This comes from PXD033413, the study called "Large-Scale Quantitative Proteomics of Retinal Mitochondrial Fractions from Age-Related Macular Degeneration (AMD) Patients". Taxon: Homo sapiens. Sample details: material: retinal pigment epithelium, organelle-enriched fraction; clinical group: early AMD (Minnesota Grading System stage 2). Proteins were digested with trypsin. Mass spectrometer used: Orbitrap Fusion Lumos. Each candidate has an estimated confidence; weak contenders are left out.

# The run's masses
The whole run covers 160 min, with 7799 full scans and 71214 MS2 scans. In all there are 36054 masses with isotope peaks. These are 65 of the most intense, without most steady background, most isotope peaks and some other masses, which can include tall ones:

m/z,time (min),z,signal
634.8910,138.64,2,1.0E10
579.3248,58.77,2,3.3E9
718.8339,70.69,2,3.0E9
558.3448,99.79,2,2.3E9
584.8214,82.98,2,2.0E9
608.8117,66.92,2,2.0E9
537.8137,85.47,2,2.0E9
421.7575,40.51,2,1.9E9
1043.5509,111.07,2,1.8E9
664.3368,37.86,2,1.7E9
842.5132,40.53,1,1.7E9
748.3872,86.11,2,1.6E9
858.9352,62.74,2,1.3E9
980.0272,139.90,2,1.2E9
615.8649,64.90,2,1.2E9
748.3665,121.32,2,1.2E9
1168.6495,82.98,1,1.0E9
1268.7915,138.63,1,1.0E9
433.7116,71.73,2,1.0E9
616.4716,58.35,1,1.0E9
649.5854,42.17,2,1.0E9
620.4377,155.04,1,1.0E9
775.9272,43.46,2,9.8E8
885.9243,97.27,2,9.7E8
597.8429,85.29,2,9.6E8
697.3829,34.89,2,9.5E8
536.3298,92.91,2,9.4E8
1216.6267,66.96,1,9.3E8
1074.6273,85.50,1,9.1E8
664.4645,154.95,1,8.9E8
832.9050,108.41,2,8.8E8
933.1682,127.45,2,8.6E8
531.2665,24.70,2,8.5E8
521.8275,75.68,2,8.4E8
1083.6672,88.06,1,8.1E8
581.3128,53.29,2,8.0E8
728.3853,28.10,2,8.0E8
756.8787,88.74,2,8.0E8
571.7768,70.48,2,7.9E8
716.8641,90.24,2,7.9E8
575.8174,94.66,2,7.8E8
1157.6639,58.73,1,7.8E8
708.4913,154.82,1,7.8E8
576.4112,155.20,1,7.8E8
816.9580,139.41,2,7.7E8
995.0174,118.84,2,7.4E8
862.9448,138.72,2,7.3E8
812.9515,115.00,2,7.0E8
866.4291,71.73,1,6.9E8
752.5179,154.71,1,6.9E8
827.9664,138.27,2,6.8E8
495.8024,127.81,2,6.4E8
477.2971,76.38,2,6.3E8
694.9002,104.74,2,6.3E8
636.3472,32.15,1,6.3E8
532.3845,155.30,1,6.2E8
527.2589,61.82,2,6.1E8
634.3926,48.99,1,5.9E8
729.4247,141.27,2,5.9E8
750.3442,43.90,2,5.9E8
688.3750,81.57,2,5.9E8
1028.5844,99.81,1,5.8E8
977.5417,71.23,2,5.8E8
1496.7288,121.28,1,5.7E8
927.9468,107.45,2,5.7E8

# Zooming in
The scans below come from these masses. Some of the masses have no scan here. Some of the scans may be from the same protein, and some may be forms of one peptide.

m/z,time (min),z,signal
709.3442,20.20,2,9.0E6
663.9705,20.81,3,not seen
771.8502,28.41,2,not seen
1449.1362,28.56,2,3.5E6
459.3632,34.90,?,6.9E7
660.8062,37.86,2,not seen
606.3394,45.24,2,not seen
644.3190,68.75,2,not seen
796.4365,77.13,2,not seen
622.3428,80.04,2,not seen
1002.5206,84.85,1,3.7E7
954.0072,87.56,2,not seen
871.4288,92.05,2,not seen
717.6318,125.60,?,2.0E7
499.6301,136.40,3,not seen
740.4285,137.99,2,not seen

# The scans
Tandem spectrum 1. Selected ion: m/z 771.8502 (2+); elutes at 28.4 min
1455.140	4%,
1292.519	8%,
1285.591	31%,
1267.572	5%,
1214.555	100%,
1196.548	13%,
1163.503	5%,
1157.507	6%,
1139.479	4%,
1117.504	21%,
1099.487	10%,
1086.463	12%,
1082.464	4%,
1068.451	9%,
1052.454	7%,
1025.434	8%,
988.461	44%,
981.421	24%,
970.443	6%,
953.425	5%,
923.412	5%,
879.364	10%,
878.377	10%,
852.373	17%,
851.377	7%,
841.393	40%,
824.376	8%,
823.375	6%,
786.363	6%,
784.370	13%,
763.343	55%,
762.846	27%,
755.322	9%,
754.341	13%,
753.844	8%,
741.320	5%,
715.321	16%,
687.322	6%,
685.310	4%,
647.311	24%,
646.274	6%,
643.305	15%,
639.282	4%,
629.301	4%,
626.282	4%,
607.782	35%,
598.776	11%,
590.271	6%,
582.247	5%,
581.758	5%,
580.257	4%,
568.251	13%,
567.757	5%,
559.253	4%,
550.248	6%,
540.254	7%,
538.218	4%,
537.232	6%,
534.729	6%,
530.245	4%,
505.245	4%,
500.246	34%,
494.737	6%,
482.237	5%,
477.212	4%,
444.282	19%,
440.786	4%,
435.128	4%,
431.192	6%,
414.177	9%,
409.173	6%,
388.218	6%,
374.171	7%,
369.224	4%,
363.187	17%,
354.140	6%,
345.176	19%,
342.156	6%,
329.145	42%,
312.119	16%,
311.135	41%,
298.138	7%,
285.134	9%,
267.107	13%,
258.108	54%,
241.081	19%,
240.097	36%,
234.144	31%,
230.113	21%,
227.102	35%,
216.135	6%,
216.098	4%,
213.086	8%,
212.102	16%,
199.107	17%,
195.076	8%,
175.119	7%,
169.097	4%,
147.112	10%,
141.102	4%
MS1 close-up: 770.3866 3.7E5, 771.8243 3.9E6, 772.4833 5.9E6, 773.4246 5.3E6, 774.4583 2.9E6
Candidate sequences:
1. QEAPEFGHFHESK: secure, 99%
Assignments: 141.102 [int. AP-CO], 147.112 [y1], 169.097 [int. AP], 199.107 [int. PE-CO], 216.135 [y2-H2O], 227.102 [int. PE], 230.113 [a2], 234.144 [y2], 240.097 [b2-H2O], 241.081 [b2-NH3], 258.108 [b2], 267.107 [int. HE], 285.134 [int. HF], 298.138 [int. EAP], 311.135 [b3-H2O], 312.119 [b3-NH3], 329.145 [b3], 342.156 [int. FGH], 345.176 [y3-H2O], 354.140 [int. HES], 363.187 [y3], 374.171 [int. PEF], 409.173 [b4-NH3], 414.177 [int. FHE], 431.192 [int. PEFG], 482.237 [y4-H2O], 494.737 [y8++], 500.246 [y4], 537.232 [b5-H2O], 538.218 [b5-NH3], 550.248 [y9-H2O++], 559.253 [y9++], 568.251 [int. PEFGH], 581.758 [b10-H2O++], 582.247 [b10-NH3++], 598.776 [y10-H2O++], 607.782 [y10++], 629.301 [y5-H2O], 643.305 [y11++], 646.274 [b11-H2O++], 647.311 [y5], 715.321 [int. PEFGHF], 741.320 [b7-H2O], 762.846 [precursor-H2O++], 763.343 [precursor-NH3++], 784.370 [y6], 823.375 [y7-H2O], 841.393 [y7], 878.377 [b8-H2O], 879.364 [b8-NH3], 970.443 [y8-H2O], 988.461 [y8], 1099.487 [y9-H2O], 1117.504 [y9], 1196.548 [y10-H2O], 1214.555 [y10], 1267.572 [y11-H2O], 1285.591 [y11], 1292.519 [b11-NH3]

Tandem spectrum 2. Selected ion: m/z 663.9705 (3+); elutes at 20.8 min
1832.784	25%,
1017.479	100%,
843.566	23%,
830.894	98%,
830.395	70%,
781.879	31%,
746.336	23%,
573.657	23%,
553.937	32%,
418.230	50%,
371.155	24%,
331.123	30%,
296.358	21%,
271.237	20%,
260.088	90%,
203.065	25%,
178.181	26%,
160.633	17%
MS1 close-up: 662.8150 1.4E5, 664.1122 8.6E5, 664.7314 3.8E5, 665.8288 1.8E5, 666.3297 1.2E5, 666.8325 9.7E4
Candidate sequences:
1. SDGAPASDSK(cam)PGSSEAAPSSK: outside chance, 35%
2. SDGAPASD(cam)SKPGSSEAAPSSK: outside chance, 5%
Assignments, assuming the first: 203.065 [b2], 260.088 [b3], 331.123 [b4], 371.155 [int. PASD], 418.230 [y4], 746.336 [y15++], 781.879 [y16++], 830.395 [y17++], 830.894 [y17++ isotope], 1017.479 [y11]

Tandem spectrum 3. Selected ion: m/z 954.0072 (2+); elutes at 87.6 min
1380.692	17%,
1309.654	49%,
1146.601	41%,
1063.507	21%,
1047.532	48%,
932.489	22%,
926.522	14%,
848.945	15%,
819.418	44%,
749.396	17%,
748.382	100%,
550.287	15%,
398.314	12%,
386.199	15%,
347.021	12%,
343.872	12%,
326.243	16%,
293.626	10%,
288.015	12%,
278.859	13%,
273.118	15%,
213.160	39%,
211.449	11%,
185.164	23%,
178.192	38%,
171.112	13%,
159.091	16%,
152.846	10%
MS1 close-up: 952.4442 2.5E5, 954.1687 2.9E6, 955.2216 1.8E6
Candidate sequences:
1. IVISNAYVDLAPTSGTSAK: secure, 99%
Assignments: 185.164 [a2], 213.160 [b2], 273.118 [int. SNA], 326.243 [b3], 550.287 [y6], 748.382 [y8], 819.418 [y9], 932.489 [y10], 1047.532 [y11], 1146.601 [y12], 1309.654 [y13], 1380.692 [y14]

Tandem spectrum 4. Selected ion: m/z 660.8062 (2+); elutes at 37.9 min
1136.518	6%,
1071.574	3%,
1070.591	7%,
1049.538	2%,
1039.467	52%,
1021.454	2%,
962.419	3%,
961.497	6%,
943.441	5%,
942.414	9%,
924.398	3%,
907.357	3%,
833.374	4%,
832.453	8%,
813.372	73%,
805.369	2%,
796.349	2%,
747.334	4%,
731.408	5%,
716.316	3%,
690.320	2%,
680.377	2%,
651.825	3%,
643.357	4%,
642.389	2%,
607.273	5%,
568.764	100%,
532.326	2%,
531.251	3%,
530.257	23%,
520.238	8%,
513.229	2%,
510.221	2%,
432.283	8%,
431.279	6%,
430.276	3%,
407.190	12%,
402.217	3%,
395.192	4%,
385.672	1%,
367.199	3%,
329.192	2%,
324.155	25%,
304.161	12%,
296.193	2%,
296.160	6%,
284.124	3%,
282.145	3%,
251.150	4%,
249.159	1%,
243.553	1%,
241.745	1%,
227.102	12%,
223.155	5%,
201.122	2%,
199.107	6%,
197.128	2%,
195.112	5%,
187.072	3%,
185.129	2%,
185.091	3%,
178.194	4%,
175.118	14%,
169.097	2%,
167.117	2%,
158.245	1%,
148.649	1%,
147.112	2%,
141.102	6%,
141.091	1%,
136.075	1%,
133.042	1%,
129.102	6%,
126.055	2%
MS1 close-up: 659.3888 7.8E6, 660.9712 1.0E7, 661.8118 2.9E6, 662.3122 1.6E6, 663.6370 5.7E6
Candidate sequences:
1. (ac)-AAPPEPGEPEER: secure, 99%
Assignments: 141.102 [int. AP-CO], 167.117 [int. PP-CO], 169.097 [int. AP], 175.118 [y1], 185.091 [b2], 187.072 [int. GE], 195.112 [int. PP], 199.107 [int. PE-CO], 227.102 [int. PE], 282.145 [b3], 284.124 [int. EPG], 304.161 [y2], 324.155 [int. PPE], 395.192 [int. APPE], 407.190 [y7++], 510.221 [int. PEPGE], 513.229 [y4-NH3], 520.238 [y9++], 530.257 [y4], 568.764 [y10++], 607.273 [int. PPEPGE], 716.316 [y6], 796.349 [y7-NH3], 813.372 [y7], 924.398 [y8-H2O], 942.414 [y8], 1021.454 [y9-H2O], 1039.467 [y9], 1136.518 [y10]
Probable second peptide in the scan: KMEDSVGC(cam)LETAEEVKR/3 at m/z 660.98, with 731.408 [y6], 747.334 [b7], 832.453 [y7], 907.357 [b8], 961.497 [y8]

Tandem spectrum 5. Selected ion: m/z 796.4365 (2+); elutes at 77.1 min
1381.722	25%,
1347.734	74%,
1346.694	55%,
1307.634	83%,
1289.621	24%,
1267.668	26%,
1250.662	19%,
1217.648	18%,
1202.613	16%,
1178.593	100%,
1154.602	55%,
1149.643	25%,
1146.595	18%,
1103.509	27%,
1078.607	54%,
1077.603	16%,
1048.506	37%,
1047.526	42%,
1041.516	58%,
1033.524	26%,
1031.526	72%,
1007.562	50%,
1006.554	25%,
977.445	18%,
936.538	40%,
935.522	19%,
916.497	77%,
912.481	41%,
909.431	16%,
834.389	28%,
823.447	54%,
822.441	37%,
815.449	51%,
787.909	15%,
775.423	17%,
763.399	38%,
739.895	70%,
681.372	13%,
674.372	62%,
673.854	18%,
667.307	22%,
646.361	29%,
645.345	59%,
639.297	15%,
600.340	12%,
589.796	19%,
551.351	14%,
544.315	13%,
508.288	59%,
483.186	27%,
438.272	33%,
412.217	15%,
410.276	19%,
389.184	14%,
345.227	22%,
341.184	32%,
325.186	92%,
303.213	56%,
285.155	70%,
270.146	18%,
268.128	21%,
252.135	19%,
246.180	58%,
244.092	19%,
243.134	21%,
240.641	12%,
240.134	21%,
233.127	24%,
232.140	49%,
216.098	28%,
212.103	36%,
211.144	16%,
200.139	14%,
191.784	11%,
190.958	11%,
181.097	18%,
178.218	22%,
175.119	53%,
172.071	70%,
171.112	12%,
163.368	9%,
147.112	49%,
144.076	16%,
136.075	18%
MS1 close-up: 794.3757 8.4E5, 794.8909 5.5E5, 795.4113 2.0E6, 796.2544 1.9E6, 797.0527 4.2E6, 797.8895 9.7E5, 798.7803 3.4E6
Candidate sequences:
1. LPNLLEHESLAEVK: secure, 99%
Assignments: 147.112 [y1], 211.144 [b2], 246.180 [y2], 325.186 [b3], 410.276 [a4], 438.272 [b4], 551.351 [b5], 673.854 [b12++], 739.895 [y13++], 775.423 [y7], 787.909 [precursor-NH3++], 912.481 [y8], 1033.524 [b9], 1041.516 [y9], 1146.595 [b10], 1154.602 [y10], 1217.648 [b11], 1250.662 [y11-NH3], 1267.668 [y11], 1346.694 [b12], 1381.722 [y12]
Probable second peptide in the scan: NGLEFDTGIHYIGR/2 at m/z 796.40, with 172.071 [b2], 175.119 [y1], 232.140 [y2], 285.155 [b3], 508.288 [y4], 645.345 [y5], 815.449 [y7], 916.497 [y8], 1031.526 [y9], 1178.593 [y10], 1307.634 [y11]

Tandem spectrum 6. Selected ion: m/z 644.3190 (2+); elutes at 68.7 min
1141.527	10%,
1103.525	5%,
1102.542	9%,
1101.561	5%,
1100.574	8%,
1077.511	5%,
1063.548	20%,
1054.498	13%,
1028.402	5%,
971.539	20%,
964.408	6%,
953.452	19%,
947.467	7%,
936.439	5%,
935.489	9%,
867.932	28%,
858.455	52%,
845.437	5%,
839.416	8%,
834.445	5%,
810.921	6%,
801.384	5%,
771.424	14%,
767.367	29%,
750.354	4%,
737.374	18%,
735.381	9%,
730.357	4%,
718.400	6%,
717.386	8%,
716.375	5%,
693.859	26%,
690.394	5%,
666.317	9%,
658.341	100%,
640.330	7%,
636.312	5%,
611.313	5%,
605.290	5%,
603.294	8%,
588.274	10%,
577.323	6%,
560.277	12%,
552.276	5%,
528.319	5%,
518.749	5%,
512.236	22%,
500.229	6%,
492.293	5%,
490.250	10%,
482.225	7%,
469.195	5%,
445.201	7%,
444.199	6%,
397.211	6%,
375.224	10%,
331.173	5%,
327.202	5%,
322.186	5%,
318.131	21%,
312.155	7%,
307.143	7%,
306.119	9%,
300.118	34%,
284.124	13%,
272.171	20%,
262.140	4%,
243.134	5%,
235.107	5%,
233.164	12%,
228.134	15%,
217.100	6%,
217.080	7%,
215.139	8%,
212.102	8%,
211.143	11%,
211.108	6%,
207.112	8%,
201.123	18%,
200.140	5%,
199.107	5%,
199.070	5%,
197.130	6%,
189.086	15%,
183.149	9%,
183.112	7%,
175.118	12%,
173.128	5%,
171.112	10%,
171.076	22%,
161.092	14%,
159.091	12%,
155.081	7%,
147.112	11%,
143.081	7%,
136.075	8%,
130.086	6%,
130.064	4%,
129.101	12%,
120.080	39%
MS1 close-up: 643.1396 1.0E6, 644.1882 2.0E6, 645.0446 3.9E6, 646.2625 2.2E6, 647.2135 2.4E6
Candidate sequences: unknown
Several fragments fit a peptide of similar m/z: TSEISIPADLDK/2 at m/z 644.83, with 147.112 [y1], 189.086 [b2], 262.140 [y2], 318.131 [b3], 375.224 [y3], 490.250 [y4], 658.341 [y6], 771.424 [y7], 858.455 [y8], 971.539 [y9]

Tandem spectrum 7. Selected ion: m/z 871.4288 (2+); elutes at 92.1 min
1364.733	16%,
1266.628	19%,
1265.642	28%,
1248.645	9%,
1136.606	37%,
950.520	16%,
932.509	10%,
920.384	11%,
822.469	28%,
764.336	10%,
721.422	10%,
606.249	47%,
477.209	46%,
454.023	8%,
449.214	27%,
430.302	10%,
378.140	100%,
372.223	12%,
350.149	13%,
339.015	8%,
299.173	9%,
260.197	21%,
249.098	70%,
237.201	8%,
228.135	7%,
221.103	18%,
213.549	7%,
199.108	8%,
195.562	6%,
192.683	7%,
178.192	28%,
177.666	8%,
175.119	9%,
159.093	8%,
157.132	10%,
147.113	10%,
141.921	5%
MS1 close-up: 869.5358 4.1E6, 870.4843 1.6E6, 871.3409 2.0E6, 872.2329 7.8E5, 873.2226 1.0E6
Candidate sequences:
1. (pyro)-QHEVEWQTYQGILK: secure, 99%
Assignments: 147.113 [y1], 159.093 [imm. W], 221.103 [a2], 249.098 [b2], 260.197 [y2], 299.173 [int. QGI], 350.149 [a3], 378.140 [b3], 430.302 [y4], 449.214 [a4], 477.209 [b4], 606.249 [b5], 721.422 [y6], 822.469 [y7], 920.384 [b7], 932.509 [y8-H2O], 950.520 [y8], 1136.606 [y9], 1265.642 [y10], 1364.733 [y11]

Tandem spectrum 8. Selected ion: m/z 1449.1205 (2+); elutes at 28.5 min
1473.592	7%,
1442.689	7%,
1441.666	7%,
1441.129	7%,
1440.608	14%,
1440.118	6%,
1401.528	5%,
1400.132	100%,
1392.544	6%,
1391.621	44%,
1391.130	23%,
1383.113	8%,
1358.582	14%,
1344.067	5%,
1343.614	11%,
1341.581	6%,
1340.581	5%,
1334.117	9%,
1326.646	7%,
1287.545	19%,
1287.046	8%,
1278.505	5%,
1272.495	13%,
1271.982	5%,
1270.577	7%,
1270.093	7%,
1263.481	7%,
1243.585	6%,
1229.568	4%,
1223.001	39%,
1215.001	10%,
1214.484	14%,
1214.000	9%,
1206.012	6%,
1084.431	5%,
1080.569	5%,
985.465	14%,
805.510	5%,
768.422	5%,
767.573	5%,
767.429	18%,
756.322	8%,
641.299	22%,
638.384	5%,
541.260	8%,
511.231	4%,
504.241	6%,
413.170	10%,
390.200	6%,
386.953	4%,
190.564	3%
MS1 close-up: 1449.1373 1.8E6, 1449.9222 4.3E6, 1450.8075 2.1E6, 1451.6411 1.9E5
Candidate sequences: no reliable match

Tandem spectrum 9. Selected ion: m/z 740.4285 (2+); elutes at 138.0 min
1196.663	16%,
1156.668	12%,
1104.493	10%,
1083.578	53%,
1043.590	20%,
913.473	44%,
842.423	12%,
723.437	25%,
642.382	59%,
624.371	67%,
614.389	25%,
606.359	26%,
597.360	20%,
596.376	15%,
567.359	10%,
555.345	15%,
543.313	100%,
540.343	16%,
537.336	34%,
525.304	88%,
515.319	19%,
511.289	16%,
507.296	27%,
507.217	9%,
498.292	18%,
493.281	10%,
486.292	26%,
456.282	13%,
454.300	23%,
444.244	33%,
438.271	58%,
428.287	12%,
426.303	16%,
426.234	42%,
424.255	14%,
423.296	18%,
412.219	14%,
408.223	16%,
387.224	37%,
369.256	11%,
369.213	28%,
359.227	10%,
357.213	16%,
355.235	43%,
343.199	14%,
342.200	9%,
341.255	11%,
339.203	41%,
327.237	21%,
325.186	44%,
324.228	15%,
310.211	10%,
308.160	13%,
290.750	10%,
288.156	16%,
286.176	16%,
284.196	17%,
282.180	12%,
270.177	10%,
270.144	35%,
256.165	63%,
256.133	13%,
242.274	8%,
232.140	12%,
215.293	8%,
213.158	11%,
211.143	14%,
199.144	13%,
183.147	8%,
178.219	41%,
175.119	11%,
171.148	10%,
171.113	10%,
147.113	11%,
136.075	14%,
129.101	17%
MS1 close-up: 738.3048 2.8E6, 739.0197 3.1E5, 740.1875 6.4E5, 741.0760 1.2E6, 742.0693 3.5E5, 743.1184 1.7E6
Candidate sequences:
1. LGLLGLAN(-nh3)SLAIEGR: outside chance, 35%
Assignments: 171.113 [b2], 175.119 [y1], 232.140 [y2], 284.196 [b3], 454.300 [b5], 913.473 [y9], 1083.578 [y11], 1196.663 [y12]

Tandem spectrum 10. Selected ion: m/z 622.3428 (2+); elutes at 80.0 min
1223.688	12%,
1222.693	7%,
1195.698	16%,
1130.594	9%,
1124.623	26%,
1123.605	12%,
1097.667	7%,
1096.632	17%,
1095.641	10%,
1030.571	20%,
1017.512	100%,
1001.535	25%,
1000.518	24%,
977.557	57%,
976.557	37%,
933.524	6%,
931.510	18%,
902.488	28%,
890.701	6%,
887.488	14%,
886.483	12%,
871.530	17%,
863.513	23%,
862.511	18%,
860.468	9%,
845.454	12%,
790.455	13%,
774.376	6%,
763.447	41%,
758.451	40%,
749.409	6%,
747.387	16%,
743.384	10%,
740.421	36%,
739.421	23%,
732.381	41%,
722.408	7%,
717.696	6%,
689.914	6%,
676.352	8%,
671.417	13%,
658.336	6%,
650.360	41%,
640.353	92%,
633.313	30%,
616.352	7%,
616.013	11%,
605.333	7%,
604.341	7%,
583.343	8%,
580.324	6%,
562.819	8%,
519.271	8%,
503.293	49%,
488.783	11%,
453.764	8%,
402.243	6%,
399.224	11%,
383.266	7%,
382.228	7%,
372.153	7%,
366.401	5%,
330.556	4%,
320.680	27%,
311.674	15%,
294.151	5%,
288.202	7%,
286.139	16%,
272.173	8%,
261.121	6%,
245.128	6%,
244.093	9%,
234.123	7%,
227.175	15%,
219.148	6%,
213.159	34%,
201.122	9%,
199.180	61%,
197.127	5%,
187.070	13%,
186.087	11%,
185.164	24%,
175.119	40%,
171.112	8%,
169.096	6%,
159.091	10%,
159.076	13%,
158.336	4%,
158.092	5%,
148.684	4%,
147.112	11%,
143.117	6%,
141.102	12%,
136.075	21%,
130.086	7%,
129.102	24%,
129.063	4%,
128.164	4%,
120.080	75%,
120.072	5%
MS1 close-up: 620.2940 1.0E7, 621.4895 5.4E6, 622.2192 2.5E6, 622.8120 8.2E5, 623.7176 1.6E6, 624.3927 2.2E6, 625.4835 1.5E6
Candidate sequences:
1. LIDGLVNAC(cam)IR: secure, 99%
Assignments: 158.092 [y1-NH3], 175.119 [y1], 199.180 [a2], 227.175 [b2], 286.139 [int. IDG], 288.202 [y2], 399.224 [b4], 519.271 [y4], 633.313 [y5], 732.381 [y6], 902.488 [y8], 1017.512 [y9], 1130.594 [y10]
Probable second peptide in the scan: APIRPDIVNFVHTNLR/3 at m/z 621.35, with 169.096 [b2], 402.243 [y3], 503.293 [y4], 640.353 [y5], 650.360 [b6], 739.421 [y6], 763.447 [b7], 862.511 [b8], 886.483 [y7], 976.557 [b9], 1222.693 [b11]

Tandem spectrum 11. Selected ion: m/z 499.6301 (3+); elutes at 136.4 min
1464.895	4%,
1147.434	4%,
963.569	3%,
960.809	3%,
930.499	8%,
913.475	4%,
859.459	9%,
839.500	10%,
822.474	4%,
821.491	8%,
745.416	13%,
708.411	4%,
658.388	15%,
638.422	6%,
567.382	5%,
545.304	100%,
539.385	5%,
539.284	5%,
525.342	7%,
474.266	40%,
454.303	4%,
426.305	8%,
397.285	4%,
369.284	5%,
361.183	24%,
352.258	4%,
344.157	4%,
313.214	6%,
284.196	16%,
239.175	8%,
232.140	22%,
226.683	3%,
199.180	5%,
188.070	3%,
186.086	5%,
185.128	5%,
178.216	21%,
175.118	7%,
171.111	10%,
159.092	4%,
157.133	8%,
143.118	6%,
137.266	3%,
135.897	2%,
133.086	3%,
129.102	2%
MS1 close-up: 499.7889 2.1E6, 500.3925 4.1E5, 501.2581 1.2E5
Candidate sequences:
1. LGLLGLANSLAIEGR: secure, 99%
Assignments: 143.118 [a2], 157.133 [int. LA-CO], 171.111 [b2], 175.118 [y1], 185.128 [int. LA], 186.086 [int. AN], 232.140 [y2], 284.196 [b3], 344.157 [y3-NH3], 361.183 [y3], 369.284 [a4], 397.285 [b4], 426.305 [a5], 454.303 [b5], 474.266 [y4], 545.304 [y5], 567.382 [b6], 638.422 [b7], 658.388 [y6], 745.416 [y7], 821.491 [b9-H2O], 822.474 [b9-NH3], 839.500 [b9], 859.459 [y8], 913.475 [y9-NH3], 930.499 [y9]

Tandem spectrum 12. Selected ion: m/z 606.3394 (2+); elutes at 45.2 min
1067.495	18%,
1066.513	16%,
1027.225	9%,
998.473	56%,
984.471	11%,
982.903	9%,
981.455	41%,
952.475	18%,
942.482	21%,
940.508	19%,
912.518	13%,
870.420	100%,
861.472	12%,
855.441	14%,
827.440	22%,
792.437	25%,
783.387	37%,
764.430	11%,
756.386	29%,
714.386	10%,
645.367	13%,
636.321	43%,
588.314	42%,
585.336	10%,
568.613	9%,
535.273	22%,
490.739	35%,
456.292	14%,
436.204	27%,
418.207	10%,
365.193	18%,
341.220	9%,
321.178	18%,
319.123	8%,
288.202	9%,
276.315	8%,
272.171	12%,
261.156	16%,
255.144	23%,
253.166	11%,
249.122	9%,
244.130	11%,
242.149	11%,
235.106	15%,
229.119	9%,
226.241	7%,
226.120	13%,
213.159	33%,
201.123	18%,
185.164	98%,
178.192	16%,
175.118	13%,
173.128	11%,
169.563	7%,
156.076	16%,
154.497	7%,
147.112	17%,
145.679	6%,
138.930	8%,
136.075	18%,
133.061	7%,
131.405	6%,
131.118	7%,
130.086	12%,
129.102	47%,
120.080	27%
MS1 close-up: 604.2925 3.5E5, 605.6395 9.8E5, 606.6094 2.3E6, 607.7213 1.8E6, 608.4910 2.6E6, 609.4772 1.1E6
Candidate sequences:
1. IRDIEEAIPR: probable, 90%
Assignments: 175.118 [y1], 253.166 [b2-NH3], 255.144 [y2-NH3], 272.171 [y2], 456.292 [y4], 585.336 [y5], 714.386 [y6], 756.386 [b6], 827.440 [b7], 912.518 [a8], 940.508 [b8], 942.482 [y8]
Probable second peptide in the scan: VLQSFTVDSSK/2 at m/z 605.82, with 147.112 [y1], 213.159 [b2], 321.178 [y3], 341.220 [b3], 436.204 [y4], 535.273 [y5], 636.321 [y6], 783.387 [y7], 870.420 [y8], 998.473 [y9]

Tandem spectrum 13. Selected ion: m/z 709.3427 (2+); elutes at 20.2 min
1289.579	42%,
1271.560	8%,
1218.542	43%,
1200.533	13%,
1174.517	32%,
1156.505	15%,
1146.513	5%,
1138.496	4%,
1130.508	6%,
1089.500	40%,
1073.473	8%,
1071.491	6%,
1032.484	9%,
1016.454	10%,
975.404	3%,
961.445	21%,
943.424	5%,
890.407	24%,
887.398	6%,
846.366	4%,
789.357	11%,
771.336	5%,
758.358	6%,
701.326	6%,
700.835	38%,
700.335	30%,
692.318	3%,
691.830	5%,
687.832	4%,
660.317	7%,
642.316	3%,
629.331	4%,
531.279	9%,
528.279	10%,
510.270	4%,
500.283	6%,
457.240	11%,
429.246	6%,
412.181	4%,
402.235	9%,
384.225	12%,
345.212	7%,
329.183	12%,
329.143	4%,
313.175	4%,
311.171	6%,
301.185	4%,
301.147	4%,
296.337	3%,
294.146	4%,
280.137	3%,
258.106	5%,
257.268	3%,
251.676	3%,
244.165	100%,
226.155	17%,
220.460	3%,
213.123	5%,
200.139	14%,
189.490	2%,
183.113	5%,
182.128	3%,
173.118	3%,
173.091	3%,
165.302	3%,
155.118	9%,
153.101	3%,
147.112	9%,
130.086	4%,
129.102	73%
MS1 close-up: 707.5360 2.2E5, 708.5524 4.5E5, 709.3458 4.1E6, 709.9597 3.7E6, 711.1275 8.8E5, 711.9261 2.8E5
Candidate sequences:
1. KAEGAATEEEGTPK: secure, 99%
Assignments: 129.102 [y1-H2O], 130.086 [y1-NH3], 147.112 [y1], 173.091 [int. AT], 182.128 [b2-H2O], 183.113 [b2-NH3], 200.139 [b2], 226.155 [y2-H2O], 244.165 [y2], 258.106 [int. AEG], 301.147 [int. GAAT], 301.185 [a3], 311.171 [b3-H2O], 329.143 [int. AEGA], 329.183 [b3], 345.212 [y3], 384.225 [y4-H2O], 402.235 [y4], 429.246 [a5], 457.240 [b5], 500.283 [a6], 510.270 [b6-H2O], 528.279 [b6], 531.279 [y5], 629.331 [b7], 642.316 [y6-H2O], 660.317 [y6], 700.335 [precursor-H2O++], 700.835 [precursor-NH3++], 758.358 [b8], 789.357 [y7], 887.398 [b9], 890.407 [y8], 943.424 [y9-H2O], 961.445 [y9], 1016.454 [b10], 1032.484 [y10], 1071.491 [y11-H2O], 1073.473 [b11], 1089.500 [y11], 1156.505 [b12-H2O], 1174.517 [b12], 1200.533 [y12-H2O], 1218.542 [y12], 1271.560 [b13], 1289.579 [y13]

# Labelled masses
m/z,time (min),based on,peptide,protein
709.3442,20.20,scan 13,KAEGAATEEEGTPK,BASP1
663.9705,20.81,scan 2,SDGAPASDSK(cam)PGSSEAAPSSK (only a guess),"BASP1, if the peptide is right"
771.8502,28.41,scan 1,QEAPEFGHFHESK,SLC39A12
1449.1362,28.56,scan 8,no label,-
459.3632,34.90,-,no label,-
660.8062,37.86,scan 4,(ac)-AAPPEPGEPEER,COX20
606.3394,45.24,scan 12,IRDIEEAIPR,WLS
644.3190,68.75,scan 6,no label,-
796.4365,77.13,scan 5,LPNLLEHESLAEVK,SFRP5
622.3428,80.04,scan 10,LIDGLVNAC(cam)IR,TMEM94
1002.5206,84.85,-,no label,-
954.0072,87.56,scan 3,IVISNAYVDLAPTSGTSAK,HSD17B4
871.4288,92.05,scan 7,(pyro)-QHEVEWQTYQGILK,TMEM62
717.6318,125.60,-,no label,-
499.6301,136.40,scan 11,LGLLGLANSLAIEGR,HSD17B4
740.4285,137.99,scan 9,LGLLGLAN(-nh3)SLAIEGR (only a guess),"HSD17B4, if the peptide is right"

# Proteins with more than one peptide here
- Scans 3 and 11: 2 peptides of Peroxisomal multifunctional enzyme type 2 (HSD17B4, P51659). These scans cover residues 169-183 and 596-614 of its 736 residues. Scan 9 may belong here too.